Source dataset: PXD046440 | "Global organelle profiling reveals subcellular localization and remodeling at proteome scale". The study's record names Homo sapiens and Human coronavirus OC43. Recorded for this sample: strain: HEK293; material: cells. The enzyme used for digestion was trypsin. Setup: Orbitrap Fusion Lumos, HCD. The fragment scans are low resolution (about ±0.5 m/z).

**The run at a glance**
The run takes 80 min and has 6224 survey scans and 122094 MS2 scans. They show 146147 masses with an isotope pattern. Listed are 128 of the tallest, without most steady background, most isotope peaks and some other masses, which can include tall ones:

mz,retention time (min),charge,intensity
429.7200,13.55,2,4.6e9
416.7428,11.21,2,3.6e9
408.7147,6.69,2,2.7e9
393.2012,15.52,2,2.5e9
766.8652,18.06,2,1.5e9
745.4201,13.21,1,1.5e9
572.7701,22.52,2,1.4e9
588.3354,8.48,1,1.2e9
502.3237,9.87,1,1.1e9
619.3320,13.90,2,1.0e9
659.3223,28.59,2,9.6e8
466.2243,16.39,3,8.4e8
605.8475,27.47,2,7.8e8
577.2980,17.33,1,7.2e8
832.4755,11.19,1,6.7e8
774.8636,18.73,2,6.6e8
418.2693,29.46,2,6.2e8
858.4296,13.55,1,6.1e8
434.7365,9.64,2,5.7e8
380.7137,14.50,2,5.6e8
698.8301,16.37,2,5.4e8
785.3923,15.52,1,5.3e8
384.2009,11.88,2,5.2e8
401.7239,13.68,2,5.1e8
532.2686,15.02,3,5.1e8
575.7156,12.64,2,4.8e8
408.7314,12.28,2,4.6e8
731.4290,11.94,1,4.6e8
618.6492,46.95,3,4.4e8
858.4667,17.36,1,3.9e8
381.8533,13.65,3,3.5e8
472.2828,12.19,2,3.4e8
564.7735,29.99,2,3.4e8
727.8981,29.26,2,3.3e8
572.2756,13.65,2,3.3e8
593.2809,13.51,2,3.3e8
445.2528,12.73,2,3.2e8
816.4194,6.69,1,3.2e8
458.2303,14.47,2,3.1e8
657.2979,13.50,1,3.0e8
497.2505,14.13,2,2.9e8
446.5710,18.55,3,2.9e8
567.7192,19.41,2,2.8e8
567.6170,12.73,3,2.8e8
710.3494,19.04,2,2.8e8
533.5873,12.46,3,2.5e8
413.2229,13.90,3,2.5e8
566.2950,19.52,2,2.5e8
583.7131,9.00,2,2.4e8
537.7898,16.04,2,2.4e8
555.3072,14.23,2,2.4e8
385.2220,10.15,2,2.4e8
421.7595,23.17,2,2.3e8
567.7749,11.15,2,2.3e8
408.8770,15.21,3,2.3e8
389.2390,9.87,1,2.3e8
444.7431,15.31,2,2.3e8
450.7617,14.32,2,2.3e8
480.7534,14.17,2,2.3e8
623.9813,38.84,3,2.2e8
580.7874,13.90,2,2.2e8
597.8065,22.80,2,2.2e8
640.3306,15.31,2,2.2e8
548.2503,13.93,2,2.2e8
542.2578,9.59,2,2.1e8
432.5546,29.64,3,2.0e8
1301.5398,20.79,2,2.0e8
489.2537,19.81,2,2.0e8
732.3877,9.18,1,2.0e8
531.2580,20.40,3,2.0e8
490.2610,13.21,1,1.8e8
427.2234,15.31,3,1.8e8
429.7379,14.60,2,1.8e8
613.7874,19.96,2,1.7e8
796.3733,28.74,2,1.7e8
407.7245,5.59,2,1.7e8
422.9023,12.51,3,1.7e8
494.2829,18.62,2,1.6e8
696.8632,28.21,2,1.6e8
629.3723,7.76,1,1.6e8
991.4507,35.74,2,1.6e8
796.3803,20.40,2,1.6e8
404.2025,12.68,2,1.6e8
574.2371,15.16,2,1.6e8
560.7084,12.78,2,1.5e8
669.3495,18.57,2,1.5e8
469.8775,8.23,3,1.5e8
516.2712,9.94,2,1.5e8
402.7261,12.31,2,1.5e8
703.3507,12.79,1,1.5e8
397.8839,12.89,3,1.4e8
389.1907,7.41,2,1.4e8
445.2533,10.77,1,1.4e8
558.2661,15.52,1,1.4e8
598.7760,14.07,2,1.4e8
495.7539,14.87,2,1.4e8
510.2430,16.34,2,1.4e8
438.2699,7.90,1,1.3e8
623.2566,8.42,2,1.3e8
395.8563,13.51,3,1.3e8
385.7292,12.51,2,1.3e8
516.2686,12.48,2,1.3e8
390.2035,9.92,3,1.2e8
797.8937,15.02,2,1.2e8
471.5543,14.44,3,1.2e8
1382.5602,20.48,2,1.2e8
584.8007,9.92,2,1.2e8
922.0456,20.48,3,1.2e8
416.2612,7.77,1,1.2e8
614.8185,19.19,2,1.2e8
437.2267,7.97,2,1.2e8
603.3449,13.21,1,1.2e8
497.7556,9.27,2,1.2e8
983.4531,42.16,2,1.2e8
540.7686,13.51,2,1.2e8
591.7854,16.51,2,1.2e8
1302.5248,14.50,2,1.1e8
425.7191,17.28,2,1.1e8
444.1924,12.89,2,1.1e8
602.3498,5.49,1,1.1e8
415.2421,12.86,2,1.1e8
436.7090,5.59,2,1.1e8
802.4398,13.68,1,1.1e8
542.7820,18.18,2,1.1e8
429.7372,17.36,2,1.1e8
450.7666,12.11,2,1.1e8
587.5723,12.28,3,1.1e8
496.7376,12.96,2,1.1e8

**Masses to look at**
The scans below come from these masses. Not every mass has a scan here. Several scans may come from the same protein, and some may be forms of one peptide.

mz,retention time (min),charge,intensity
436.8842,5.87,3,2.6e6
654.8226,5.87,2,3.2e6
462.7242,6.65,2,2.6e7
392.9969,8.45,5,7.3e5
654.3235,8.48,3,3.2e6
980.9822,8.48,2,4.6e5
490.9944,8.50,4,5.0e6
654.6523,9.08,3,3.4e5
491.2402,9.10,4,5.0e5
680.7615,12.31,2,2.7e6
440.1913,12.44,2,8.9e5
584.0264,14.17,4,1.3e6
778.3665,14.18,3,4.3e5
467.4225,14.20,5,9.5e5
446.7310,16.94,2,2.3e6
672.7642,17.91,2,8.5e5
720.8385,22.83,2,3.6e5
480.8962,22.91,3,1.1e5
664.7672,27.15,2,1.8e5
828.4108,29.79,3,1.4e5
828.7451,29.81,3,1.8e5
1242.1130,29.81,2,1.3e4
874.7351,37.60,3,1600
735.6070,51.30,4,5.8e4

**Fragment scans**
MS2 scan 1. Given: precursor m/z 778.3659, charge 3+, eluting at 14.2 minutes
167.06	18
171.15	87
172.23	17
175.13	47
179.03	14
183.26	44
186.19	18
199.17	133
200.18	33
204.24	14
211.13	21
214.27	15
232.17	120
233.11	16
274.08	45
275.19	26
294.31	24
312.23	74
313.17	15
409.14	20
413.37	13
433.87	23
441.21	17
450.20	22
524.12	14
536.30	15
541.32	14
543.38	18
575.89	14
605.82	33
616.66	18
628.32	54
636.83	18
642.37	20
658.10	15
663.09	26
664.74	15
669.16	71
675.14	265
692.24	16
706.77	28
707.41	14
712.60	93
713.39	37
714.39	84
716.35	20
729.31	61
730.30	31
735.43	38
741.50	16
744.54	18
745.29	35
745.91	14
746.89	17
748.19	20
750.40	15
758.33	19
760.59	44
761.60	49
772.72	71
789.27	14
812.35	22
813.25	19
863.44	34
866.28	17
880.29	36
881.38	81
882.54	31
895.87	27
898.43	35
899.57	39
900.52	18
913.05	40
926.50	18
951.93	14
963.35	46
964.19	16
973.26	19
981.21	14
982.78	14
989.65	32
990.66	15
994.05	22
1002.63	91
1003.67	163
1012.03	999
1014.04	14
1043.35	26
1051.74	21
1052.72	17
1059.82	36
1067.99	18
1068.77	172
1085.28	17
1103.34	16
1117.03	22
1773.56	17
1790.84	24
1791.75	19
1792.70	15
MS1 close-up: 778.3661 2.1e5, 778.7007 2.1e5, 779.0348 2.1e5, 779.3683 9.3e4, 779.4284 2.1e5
Possible peptides:
- TPLPTVNERDTENHTSHGDGR (99%)
Ions assigned: b_2 199.17; y_2 232.17; y_19 3+ 712.60; y_18-H2O 2+ 1002.63; a_2 171.15; b_20-H2O 3+ 714.39; b_3 312.23; y_7 729.31; y_6 628.32; y_1 175.13; y_11 2+ 605.82; y_7 isotope 730.30; y_8 2+ 433.87; b_18 2+ 994.05; b_19 2+ 1051.74; y_17 3+ 642.37; b_4 409.14

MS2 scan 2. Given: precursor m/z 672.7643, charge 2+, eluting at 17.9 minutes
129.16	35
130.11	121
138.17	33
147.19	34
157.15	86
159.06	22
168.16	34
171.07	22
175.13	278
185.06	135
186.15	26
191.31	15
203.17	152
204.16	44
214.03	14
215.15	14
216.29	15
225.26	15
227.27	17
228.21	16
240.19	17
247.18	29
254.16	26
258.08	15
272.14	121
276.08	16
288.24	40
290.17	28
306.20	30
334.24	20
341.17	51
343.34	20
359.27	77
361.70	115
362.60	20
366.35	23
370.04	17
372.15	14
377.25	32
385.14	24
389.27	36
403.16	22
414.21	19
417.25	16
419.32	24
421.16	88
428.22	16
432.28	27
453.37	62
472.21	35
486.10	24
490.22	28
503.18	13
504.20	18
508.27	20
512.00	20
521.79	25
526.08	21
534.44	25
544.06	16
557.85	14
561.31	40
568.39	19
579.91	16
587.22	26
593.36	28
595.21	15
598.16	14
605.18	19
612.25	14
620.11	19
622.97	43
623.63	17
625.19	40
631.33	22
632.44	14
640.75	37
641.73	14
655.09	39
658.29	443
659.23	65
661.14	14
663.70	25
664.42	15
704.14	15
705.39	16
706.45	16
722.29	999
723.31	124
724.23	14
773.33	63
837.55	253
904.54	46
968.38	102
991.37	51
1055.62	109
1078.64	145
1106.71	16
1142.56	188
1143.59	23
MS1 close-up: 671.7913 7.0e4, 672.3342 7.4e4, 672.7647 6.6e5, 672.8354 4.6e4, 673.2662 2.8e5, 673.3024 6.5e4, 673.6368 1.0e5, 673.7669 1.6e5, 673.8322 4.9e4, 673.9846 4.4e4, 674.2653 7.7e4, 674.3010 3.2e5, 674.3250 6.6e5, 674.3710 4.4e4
Possible peptides:
- TTSSMDPGDM(ox)MR (85%)
- TTSSMDPGDMM(ox)R (15%)
Ions assigned (first sequence): y_6 722.29; y_1 or a_2 175.13; y_7 837.55; y_10 1142.56; b_2 203.17; b_2-H2O 185.06; y_6 isotope 723.31; b_3-H2O 272.14; y_6 2+ 361.70; y_9 1055.62; y_8 968.38; y_1-H2O 157.15; b_4-H2O 359.27; y_3 453.37; y_5 625.19; y_2-H2O 288.24; b_4 377.25; y_2 306.20; b_5-H2O 490.22; b_3 290.17; y_7 2+ 419.32; y_10 isotope 1143.59; b_5 508.27

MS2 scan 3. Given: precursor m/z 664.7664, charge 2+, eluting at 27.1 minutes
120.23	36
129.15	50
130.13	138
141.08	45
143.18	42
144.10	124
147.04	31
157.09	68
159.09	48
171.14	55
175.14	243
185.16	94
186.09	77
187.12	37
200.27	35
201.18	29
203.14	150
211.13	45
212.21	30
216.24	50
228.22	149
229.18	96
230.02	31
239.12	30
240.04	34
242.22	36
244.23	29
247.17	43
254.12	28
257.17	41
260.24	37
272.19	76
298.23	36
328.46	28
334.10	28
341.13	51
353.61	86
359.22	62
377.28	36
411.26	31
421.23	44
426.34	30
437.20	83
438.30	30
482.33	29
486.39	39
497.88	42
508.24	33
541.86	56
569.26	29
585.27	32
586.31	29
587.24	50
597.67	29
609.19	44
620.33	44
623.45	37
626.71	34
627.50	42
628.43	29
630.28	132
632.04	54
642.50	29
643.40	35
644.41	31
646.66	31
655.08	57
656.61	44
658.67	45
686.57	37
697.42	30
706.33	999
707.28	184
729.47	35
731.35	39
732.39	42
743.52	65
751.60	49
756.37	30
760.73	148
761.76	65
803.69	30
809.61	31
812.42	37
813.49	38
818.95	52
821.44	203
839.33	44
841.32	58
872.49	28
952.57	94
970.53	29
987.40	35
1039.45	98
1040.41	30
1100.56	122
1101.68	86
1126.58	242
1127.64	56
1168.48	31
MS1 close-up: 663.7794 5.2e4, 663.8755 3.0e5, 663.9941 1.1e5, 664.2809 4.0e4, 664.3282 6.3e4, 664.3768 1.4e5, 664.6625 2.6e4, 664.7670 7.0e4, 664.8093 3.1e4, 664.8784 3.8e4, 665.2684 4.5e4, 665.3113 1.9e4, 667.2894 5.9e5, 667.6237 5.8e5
Relative to scan 2, the neutral mass is about 16.00 Da lighter. Recurring here: scan 2's b_2, b_4 and b_5. Shifted by that mass, divided by the ion's charge: that scan's y_3 to 437.20, y_5 to 609.19, y_6 to 706.33, y_6 2+ to 353.61, y_7 to 821.44.
Possible peptides:
- TTSSMDPGDMMR (99%)
Ions assigned: y_6 706.33; y_1 or a_2 175.14; y_10 1126.58; y_7 821.44; y_6 isotope 707.28; b_2 203.14; y_9 1039.45; b_2-H2O 185.16; y_8 952.57; y_6 2+ 353.61; y_3 437.20; b_3-H2O 272.19; b_4-H2O 359.22; y_10 isotope 1127.64; y_5 609.19; b_4 377.28; b_5 508.24; y_3 isotope 438.30; y_9 isotope 1040.41

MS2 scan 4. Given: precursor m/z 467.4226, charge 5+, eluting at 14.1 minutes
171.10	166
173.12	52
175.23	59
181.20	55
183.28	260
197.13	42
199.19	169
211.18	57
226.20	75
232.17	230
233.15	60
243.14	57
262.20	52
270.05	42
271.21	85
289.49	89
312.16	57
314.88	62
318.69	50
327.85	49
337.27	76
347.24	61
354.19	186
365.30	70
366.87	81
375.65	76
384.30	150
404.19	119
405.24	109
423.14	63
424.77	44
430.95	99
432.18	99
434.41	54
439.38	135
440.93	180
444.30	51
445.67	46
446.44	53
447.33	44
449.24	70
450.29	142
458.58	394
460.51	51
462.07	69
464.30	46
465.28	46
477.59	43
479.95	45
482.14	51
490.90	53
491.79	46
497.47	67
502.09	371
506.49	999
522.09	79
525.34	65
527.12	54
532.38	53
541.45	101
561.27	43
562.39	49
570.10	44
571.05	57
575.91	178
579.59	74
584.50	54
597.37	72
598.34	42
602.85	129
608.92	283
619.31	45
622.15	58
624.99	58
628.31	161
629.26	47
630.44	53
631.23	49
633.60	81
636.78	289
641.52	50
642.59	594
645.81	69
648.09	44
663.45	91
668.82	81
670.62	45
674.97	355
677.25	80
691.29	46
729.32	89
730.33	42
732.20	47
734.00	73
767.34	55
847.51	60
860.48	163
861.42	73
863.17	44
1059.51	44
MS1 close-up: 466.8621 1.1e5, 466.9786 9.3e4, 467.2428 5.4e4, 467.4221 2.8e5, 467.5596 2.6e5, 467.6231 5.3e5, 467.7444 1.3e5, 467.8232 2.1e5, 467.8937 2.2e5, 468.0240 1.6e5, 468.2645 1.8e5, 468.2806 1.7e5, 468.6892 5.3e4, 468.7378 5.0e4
The same neutral mass as scan 1, at another charge and at about the same time. The peaks in common include scan 1's b_2, b_3, y_1, y_2, y_6, y_7 and y_17 3+.
Possible peptides:
- TPLPTVNERDTENHTSHGDGR (99%)
Ions assigned: y_17 3+ 642.59; y_18 3+ 674.97; y_16 3+ 608.92; y_2 232.17; y_15 3+ 575.91; b_2 199.19; a_2 171.10; y_6 628.31; y_4 404.19; y_12 2+ 663.45; y_7 729.32; y_5 2+ 271.21; b_12 2+ 677.25; y_3 347.24; y_1 175.23; b_3 312.16; y_6 isotope 629.26; y_7 isotope 730.33

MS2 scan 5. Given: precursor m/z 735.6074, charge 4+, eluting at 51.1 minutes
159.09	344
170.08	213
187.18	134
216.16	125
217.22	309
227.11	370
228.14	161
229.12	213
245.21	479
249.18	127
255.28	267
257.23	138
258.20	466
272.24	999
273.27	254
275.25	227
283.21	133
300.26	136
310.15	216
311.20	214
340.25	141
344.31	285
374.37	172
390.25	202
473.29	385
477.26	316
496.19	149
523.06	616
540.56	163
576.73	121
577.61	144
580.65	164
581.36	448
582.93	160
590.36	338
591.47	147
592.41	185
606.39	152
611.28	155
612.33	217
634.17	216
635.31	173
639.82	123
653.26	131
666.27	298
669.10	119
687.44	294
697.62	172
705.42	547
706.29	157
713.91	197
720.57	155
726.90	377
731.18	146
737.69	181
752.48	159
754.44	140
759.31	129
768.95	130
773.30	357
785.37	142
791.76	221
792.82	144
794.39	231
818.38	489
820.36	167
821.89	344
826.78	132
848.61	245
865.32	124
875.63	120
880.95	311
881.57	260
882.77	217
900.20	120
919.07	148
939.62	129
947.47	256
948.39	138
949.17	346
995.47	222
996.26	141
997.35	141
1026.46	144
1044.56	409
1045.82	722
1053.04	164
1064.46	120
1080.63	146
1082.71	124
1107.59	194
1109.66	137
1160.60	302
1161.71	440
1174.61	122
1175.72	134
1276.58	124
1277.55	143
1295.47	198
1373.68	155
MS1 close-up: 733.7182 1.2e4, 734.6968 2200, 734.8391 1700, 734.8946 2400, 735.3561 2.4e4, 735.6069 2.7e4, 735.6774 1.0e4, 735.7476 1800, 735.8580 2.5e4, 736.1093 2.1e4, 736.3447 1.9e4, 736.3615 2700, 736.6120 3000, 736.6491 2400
Possible peptides:
- WINAGHEEDELKPFVEPELDISDQK with an M+1 precursor (65%)
- WIN(deam)AGHEEDELKPFVEPELDISDQK (15%)
Ions assigned (first sequence): a_2 272.24; y_9 2+ 523.06; y_6 705.42; y_7 818.38; y_2-NH3 258.20; y_9 1044.56; imm. W 159.09; y_5 590.36; y_4 477.26; y_8 947.47; y_2 275.25; y_3 390.25; y_6 isotope 706.29; p-H2O 4+ 731.18; b_11-NH3 1277.55; b_6 2+ 340.25; y_8 isotope 948.39; y_2-H2O 257.23; b_2 300.26; b_11-H2O 1276.58

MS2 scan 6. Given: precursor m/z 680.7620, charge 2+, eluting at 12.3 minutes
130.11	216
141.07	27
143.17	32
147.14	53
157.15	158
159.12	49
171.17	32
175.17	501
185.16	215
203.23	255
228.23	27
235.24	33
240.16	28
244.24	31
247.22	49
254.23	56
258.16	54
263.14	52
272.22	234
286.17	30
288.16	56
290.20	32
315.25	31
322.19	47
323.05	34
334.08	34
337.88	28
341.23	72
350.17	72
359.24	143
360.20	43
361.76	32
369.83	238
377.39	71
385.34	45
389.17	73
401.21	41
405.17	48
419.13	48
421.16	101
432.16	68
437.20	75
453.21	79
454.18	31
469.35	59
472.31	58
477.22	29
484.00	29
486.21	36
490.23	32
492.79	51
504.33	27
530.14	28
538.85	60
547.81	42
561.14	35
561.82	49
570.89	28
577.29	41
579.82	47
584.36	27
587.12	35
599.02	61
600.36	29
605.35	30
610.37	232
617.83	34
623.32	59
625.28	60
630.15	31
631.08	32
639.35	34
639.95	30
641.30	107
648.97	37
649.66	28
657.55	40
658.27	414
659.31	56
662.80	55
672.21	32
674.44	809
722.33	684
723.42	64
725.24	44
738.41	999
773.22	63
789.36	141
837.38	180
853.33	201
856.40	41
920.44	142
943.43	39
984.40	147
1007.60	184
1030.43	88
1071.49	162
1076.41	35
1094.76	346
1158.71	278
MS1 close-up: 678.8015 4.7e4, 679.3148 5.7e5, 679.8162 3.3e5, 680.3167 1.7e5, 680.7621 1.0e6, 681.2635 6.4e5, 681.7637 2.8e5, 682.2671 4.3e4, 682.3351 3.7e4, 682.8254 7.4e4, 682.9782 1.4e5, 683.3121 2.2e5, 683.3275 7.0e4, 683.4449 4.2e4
Compared with scan 2, the neutral mass is about 16.00 Da heavier. The peaks in common include that scan's b_2 and b_3. Moved by the same mass, divided by the ion's charge: that scan's y_2 to 322.19, y_3 to 469.35, y_5 to 641.30, y_6 to 738.41, y_6 2+ to 369.83.
Possible peptides:
- TTSSMDPGDM(ox)M(ox)R (90%)
- TTSSM(ox)DPGDMM(ox)R (5%)
Ions assigned (first sequence): y_6 738.41; y_1 or a_2 175.17; b_2 203.23; y_6 2+ 369.83; b_3-H2O 272.22; b_2-H2O 185.16; y_7 853.33; y_9 1071.49; y_1-H2O 157.15; y_8 984.40; b_4-H2O 359.24; y_5 641.30; y_3 469.35; y_2 322.19; b_4-H2O isotope 360.20; b_5-H2O 490.23; b_3 290.20; b_6-H2O 605.35; y_4 584.36

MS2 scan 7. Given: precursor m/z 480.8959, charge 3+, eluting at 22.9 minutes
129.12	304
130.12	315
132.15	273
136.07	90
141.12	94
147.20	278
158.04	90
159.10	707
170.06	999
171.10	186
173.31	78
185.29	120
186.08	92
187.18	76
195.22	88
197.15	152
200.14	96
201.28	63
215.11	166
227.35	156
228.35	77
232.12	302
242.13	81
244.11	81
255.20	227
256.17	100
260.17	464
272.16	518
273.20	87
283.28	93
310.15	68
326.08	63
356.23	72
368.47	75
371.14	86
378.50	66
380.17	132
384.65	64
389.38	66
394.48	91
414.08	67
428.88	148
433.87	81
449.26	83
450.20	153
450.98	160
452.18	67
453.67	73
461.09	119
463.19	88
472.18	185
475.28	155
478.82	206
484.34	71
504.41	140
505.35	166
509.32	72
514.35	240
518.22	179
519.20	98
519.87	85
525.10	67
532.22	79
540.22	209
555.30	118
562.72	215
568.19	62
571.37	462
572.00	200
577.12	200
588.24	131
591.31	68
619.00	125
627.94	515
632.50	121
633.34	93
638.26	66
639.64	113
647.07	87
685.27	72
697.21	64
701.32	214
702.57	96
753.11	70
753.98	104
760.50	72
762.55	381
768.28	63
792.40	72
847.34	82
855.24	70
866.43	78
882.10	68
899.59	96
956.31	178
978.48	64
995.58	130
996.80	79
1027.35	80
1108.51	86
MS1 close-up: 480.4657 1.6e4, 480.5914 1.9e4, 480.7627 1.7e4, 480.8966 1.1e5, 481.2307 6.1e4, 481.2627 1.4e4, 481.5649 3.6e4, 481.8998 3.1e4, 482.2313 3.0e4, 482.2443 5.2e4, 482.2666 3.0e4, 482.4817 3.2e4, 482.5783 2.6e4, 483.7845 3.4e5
Possible peptides:
- WINAGHEEDELK (99%)
Ions assigned: imm. W 159.10; a_2 272.16; y_11 2+ 627.94; y_2 260.17; y_10 2+ 571.37; y_6 762.55; y_1-H2O 129.12; y_1 147.20; y_9 2+ or a_5 514.35; y_8 2+ 478.82; y_8 956.31; p-H2O 3+ 475.28; y_7 2+ 450.20; y_4 504.41; y_7 899.59; y_3 2+ 195.22; y_2-H2O 242.13; y_9 1027.35; b_10 2+ 591.31; b_3 414.08; y_3 389.38

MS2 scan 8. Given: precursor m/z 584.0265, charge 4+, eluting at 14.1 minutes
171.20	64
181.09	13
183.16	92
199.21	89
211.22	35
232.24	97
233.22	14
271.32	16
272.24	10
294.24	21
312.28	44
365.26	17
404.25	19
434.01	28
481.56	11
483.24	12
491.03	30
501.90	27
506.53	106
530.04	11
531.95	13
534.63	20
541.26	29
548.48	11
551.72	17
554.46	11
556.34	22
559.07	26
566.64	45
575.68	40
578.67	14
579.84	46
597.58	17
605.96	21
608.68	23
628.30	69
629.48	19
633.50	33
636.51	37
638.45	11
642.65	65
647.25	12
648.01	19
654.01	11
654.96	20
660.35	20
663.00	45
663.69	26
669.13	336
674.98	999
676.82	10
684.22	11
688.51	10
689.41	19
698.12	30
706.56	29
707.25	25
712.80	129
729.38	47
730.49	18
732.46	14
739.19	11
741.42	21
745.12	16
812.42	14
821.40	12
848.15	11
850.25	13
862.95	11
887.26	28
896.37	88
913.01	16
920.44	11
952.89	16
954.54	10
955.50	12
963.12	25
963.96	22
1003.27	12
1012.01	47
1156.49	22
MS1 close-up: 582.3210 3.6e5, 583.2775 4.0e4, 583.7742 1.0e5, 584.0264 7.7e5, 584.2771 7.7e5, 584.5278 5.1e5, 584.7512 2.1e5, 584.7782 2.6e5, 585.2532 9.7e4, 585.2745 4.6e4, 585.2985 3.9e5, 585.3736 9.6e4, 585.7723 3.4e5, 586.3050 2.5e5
The same neutral mass as scan 4, at another charge and at about the same time. Recurring here: scan 4's b_2, b_3, y_2, y_6, y_7 and y_18 3+.
Possible peptides:
- TPLPTVNERDTENHTSHGDGR (99%)
Ions assigned: y_18 3+ 674.98; y_19 3+ 712.80; y_2 232.24; b_2 199.21; y_6 628.30; a_2 171.20; y_7 729.38; b_3 312.28; y_5 541.26; y_17 2+ 963.12; y_11 2+ 605.96; b_3-H2O 294.24; y_13 2+ 741.42; y_6 isotope 629.48; y_7 isotope 730.49

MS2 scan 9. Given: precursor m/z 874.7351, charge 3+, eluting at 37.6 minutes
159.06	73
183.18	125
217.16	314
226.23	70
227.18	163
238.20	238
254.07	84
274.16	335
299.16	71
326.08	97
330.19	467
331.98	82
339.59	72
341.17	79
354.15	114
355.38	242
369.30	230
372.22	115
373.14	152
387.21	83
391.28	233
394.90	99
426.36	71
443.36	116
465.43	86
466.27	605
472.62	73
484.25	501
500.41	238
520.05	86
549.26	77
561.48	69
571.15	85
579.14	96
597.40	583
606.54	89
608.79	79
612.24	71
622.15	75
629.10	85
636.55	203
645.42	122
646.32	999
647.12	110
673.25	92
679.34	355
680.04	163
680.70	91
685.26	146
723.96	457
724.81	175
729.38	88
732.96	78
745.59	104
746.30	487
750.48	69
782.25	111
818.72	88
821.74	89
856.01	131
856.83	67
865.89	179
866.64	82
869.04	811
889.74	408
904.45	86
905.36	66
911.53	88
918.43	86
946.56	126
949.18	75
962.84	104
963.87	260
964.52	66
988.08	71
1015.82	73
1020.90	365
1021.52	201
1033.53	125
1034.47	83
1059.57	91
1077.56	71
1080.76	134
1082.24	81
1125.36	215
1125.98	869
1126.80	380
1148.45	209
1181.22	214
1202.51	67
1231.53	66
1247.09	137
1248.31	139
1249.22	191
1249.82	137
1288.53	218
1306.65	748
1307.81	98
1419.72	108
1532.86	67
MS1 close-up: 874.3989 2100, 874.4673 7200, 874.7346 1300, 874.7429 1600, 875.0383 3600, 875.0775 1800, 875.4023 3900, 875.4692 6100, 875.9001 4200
Possible peptides:
- QDQPIDFSEDARPSPC(cam)YQLAQ(deam)R (30%)
- QDQPIDFSEDARPSPC(cam)YQ(deam)LAQR (25%)
- QDQPIDFSEDARPSPC(cam)YQLAQR with an M+1 precursor (10%)
Ions assigned (first sequence): y_19 2+ 1125.98; p-H2O 3+ 869.04; b_8 2+ 466.27; y_15 2+ 889.74; y_17 2+ 1020.90; b_6-H2O 679.34; y_16 2+ 963.87; y_20-H2O 2+ 1181.22; b_3 372.22; b_3-H2O 354.15; y_13 2+ 782.25; y_18 2+ 1077.56; b_2-H2O 226.23; b_13 2+ 750.48; y_10-H2O 1202.51

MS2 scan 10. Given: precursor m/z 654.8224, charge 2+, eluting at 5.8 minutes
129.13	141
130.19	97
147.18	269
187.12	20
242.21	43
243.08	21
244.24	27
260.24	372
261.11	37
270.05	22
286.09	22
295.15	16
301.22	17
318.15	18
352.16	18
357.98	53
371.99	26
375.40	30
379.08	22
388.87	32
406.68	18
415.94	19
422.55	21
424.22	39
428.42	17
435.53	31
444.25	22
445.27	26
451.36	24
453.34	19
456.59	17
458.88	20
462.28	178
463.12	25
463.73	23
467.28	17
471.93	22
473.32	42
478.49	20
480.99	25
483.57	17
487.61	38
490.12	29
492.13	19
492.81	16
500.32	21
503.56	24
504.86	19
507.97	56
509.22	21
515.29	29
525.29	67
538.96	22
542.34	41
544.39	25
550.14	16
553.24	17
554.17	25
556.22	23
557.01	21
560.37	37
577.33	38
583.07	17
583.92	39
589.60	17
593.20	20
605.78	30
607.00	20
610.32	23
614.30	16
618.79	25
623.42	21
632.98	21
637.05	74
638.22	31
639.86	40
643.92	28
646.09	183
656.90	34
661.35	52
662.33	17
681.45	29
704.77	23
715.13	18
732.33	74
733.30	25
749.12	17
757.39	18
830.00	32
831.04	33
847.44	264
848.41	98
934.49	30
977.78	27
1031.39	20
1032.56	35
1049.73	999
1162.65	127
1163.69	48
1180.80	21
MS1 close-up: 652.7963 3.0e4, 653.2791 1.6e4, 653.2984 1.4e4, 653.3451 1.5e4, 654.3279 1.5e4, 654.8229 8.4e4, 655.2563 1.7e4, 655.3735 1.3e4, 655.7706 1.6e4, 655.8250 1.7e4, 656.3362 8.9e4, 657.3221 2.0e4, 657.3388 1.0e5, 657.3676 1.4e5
Possible peptides:
- RSQTSTADSDLK (99%)
Ions assigned: b_10 1049.73; y_2 260.24; y_1 147.18; b_8 847.44; p-H2O 2+ 646.09; y_4 462.28; a_1 or y_1-H2O 129.13; b_11 1162.65; b_8 isotope 848.41; b_6 661.35; b_11 isotope 1163.69; y_2-H2O 242.21; b_4 473.32; b_5-H2O 542.34; y_5 577.33; b_10-NH3 1032.56; b_9 934.49; b_2 244.24; y_4 isotope 463.12; y_4-H2O 444.25; b_6 isotope 662.33

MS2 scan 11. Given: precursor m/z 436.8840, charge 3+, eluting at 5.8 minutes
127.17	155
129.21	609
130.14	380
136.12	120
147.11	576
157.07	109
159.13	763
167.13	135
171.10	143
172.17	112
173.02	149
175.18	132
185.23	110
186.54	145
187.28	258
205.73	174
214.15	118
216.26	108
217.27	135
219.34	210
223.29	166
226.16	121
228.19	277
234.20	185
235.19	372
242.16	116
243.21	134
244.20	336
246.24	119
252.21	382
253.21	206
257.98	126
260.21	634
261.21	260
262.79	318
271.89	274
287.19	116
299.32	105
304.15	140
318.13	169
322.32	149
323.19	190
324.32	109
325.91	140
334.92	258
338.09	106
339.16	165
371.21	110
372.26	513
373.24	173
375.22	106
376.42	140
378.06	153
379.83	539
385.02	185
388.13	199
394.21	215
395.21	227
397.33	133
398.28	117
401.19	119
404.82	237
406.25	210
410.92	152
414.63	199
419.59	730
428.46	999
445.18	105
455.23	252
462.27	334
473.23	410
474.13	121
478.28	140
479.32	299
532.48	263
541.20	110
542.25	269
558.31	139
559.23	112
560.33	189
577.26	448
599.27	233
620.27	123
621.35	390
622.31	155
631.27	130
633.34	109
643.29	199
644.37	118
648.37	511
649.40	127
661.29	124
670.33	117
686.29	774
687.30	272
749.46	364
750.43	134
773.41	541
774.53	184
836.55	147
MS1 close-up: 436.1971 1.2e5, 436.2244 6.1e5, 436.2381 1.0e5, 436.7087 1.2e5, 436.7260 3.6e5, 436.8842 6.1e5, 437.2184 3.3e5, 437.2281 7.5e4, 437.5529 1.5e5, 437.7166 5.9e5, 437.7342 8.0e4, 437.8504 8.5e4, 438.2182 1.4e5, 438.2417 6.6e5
Same neutral mass as scan 10, at another charge and at about the same time. The peaks in common include that scan's b_2, b_4, b_6, y_1, y_2, y_4 and y_5.
Possible peptides:
- RSQTSTADSDLK (99%)
Ions assigned: y_2 260.21; a_1 or y_1-H2O 129.21; y_1 147.11; b_3 372.26; y_6 648.37; y_5 577.26; b_4 473.23; y_7 749.46; b_2 244.20; y_4 462.27; b_5-H2O 542.25; b_4-H2O 455.23; b_5 560.33; b_3 isotope 373.24; y_7 isotope 750.43; y_2-NH3 243.21; y_6 isotope 649.40; b_6 661.29; b_2-H2O 226.16; b_4 isotope 474.13; y_2-H2O 242.16; y_3 375.22

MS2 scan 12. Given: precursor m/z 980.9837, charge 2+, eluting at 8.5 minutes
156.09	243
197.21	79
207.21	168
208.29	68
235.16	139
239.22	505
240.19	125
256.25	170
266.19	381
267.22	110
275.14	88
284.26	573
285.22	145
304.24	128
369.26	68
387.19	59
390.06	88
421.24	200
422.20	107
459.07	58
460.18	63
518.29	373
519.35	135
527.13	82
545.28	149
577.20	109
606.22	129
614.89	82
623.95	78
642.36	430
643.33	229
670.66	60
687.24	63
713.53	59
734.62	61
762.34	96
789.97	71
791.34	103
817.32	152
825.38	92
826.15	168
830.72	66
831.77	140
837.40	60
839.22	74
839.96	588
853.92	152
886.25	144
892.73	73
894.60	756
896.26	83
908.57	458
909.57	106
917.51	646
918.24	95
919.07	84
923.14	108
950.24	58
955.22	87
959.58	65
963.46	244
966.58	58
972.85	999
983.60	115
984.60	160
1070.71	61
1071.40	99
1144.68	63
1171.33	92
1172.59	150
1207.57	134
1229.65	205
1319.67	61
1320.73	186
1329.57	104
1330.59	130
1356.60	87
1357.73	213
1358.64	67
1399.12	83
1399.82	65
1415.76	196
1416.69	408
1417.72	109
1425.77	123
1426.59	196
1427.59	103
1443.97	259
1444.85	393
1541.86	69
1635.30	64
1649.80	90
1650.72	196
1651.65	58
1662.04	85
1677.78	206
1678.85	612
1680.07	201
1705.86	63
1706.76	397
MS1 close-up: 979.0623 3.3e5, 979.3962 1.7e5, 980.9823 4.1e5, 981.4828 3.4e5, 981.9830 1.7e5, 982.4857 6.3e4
Possible peptides:
- VRPSSDLNNSTGQSPHHK (99%)
Ions assigned: p-NH3 2+ 972.85; y_2 284.26; b_2-NH3 239.22; b_6 642.36; y_2-H2O 266.19; y_4 518.29; b_6 isotope 643.33; b_16 1677.78; y_3 421.24; b_14-NH3 1426.59; a_14 1415.76; b_2 256.25; y_4 isotope 519.35; b_14-H2O 1425.77; b_9 983.60; b_14-NH3 isotope 1427.59; a_16 1649.80; b_13 1356.60; b_12 2+ 614.89; y_16 1705.86; y_12 1319.67; b_10 1070.71; b_9-NH3 966.58

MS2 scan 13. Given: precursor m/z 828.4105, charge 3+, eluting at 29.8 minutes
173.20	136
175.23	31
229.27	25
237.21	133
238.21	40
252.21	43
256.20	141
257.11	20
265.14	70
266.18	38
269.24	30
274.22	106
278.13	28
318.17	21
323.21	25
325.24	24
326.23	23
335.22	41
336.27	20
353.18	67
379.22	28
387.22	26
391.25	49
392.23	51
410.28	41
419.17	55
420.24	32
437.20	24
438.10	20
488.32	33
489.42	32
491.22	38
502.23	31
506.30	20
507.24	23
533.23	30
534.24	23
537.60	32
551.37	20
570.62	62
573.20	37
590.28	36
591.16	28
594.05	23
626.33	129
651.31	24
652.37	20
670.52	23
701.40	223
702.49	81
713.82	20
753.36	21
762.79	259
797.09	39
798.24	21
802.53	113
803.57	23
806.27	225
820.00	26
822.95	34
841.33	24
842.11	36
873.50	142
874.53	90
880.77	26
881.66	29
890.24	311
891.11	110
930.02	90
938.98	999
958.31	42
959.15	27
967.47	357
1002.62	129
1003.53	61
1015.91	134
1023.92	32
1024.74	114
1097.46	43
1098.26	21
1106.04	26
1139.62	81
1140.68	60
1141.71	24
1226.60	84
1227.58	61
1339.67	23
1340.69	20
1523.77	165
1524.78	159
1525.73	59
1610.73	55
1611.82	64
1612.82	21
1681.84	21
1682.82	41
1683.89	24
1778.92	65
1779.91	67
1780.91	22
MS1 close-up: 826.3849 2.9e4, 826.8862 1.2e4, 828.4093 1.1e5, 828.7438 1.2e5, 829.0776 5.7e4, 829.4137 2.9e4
Possible peptides:
- TATYNGPPASPSLSHEATPLSQTR (99%)
Ions assigned: y_18 2+ 938.98; y_19 2+ 967.47; y_17 2+ 890.24; y_14 2+ 762.79; y_15 2+ or b_16 2+ 806.27; y_6 701.40; y_14 1523.77; y_14 isotope 1524.78; y_8 or b_9 873.50; b_3-H2O 256.20; b_2 173.20; y_9 1002.62; y_18 3+ 626.33; y_7 802.53; b_3 274.22; y_11 1226.60; y_6 isotope 702.49; y_10 1139.62; y_17 isotope 1779.91; y_17 1778.92; b_16 isotope 1611.82; y_9 isotope 1003.53; y_11 isotope 1227.58; y_10 isotope 1140.68; b_16 1610.73; y_1 175.23; y_12 1339.67; y_12 2+ 670.52; y_7 isotope 803.57; b_5 551.37; y_12 isotope 1340.69

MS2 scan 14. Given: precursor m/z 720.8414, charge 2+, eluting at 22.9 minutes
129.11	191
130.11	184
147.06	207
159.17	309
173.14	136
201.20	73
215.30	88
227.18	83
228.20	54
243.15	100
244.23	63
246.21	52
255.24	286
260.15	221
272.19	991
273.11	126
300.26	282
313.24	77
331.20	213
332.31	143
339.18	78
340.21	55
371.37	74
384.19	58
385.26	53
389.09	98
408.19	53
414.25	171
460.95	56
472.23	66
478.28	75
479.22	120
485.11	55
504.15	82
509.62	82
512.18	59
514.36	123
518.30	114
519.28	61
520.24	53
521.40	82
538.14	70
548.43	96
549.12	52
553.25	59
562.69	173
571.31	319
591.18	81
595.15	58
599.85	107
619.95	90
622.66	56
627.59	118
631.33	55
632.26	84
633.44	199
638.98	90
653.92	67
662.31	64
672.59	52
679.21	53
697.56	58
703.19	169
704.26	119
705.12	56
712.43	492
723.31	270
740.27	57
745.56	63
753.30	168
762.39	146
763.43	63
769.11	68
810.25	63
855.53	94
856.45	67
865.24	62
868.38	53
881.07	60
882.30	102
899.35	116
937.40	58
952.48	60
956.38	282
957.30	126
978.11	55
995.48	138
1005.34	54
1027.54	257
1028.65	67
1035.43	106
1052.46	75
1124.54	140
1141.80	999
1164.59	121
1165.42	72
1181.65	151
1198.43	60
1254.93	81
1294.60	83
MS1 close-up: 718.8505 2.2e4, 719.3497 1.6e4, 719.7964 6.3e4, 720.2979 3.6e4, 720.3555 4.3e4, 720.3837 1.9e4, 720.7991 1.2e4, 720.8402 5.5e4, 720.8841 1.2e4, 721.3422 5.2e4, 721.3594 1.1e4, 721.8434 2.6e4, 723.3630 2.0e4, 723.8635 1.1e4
Same neutral mass as scan 7, at another charge and at about the same time. Shared peaks include scan 7's y_2, y_3, y_4, y_6, y_7, y_8, y_9 and y_10 2+.
Possible peptides:
- WINAGHEEDELK (99%)
Ions assigned: y_10 1141.80; a_2 272.19; y_10 2+ 571.31; b_2 300.26; y_8 956.38; y_9 1027.54; y_2 260.15; y_1 147.06; y_5 633.44; y_1-H2O 129.11; b_3 414.25; b_10 1181.65; y_6 762.39; y_10-NH3 1124.54; y_8 isotope 957.30; a_5 or y_9 2+ 514.36; b_10-NH3 1164.59; y_7 899.35; b_9-NH3 1035.43; y_2-NH3 243.15; y_3 389.09; b_11 1294.60; y_4 504.15; b_9 1052.46; y_3-H2O 371.37; b_10-NH3 isotope 1165.42; y_9 isotope 1028.65; b_6-NH3 662.31; y_6 isotope 763.43; b_8 937.40; b_4 485.11; b_6 679.21

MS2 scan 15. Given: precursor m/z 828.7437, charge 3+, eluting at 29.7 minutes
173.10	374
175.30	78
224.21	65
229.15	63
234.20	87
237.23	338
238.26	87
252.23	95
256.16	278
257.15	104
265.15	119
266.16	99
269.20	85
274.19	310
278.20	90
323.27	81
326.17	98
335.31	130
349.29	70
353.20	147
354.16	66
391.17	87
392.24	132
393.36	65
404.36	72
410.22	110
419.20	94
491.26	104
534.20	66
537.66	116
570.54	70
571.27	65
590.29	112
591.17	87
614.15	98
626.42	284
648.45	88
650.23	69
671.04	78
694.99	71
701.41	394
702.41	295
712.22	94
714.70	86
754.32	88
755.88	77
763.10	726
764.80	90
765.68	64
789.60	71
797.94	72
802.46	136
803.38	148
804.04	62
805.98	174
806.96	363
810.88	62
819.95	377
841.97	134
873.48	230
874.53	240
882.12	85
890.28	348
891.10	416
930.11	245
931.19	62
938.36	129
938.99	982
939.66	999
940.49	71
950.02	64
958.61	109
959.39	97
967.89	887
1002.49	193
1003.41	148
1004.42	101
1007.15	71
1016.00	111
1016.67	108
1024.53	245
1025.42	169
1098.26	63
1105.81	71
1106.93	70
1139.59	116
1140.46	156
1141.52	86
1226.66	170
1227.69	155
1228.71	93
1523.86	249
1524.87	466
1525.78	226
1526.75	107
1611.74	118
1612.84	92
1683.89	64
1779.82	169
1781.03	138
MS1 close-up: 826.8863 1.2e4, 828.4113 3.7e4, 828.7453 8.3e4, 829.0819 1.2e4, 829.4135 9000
Possible peptides: no confident match

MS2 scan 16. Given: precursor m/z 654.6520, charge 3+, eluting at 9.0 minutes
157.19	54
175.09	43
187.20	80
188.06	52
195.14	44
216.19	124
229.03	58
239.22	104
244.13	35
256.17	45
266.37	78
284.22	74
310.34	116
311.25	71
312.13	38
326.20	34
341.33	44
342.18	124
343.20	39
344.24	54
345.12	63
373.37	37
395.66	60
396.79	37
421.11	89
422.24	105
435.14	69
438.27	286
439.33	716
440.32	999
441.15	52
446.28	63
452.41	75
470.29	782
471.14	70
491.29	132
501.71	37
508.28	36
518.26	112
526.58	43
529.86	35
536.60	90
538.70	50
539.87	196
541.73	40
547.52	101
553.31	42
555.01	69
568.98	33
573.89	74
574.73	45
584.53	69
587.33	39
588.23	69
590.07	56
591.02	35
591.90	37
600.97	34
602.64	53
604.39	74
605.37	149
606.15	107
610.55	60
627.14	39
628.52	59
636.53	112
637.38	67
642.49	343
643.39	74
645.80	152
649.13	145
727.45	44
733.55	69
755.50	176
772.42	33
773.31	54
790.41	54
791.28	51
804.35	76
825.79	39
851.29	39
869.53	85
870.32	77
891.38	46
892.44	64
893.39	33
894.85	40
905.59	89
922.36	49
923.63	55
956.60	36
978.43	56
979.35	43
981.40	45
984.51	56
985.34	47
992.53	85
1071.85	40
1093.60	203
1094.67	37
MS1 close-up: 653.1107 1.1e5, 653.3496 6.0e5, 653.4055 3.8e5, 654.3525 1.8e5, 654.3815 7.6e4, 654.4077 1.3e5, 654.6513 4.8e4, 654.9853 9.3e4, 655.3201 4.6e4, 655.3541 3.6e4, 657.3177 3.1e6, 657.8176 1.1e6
Against scan 12, the neutral mass is about 0.98 Da heavier. Shared peaks include scan 12's b_2, b_6, y_2 and y_4.
Possible peptides:
- VRPSSDLNN(deam)STGQSPHHK (95%)
Ions assigned: b_4 440.32; b_6 642.49; y_10 1093.60; b_7 755.50; y_5 605.37; y_4 518.26; b_4-H2O 422.24; b_2-NH3 239.22; y_10 2+ 547.52; b_10 2+ 536.60; b_8 869.53; b_6 isotope 643.39; y_11 2+ 604.39; y_2 284.22; b_9 984.51; y_7 790.41; b_4 isotope 441.15; b_2 256.17; y_10 isotope 1094.67; y_7-H2O 772.42

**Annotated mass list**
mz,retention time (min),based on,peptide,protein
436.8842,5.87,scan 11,RSQTSTADSDLK,MARK3
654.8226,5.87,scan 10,RSQTSTADSDLK,MARK3
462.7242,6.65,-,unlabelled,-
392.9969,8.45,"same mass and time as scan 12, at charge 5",VRPSSDLNNSTGQSPHHK,MARK3
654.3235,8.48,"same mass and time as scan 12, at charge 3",VRPSSDLNNSTGQSPHHK,MARK3
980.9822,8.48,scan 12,VRPSSDLNNSTGQSPHHK,MARK3
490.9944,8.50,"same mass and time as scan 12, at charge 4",VRPSSDLNNSTGQSPHHK,MARK3
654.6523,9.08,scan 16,VRPSSDLNN(deam)STGQSPHHK,MARK3
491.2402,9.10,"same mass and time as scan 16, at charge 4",VRPSSDLNN(deam)STGQSPHHK,MARK3
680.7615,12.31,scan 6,TTSSMDPGDM(ox)M(ox)R (site uncertain),MARK3
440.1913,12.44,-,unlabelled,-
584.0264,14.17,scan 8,TPLPTVNERDTENHTSHGDGR,MARK3
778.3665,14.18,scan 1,TPLPTVNERDTENHTSHGDGR,MARK3
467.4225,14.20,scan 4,TPLPTVNERDTENHTSHGDGR,MARK3
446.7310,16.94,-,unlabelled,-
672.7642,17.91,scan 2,TTSSMDPGDM(ox)MR (site uncertain),MARK3
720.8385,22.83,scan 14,WINAGHEEDELK,MARK3
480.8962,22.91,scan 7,WINAGHEEDELK,MARK3
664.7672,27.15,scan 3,TTSSMDPGDMMR,MARK3
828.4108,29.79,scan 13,TATYNGPPASPSLSHEATPLSQTR,MARK3
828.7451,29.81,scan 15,unlabelled,-
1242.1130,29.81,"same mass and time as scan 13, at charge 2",TATYNGPPASPSLSHEATPLSQTR,MARK3
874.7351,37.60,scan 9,QDQPIDFSEDARPSPC(cam)YQLAQ(deam)R (only a guess),"MRPL38, if the peptide is right"
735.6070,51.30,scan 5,WINAGHEEDELKPFVEPELDISDQK with an M+1 precursor (uncertain),"MARK3, if the peptide is right"

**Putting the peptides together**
- Scans 1, 2, 3, 4, 6, 7, 8, 10, 11, 12, 13, 14 and 16: 6 peptides of MAP/microtubule affinity-regulating kinase 3 (MARK3, P27448). These scans cover residues 5-25, 306-317, 387-404, 435-446, 574-597 and 666-677 of its 753 residues. Scan 5 may belong here too.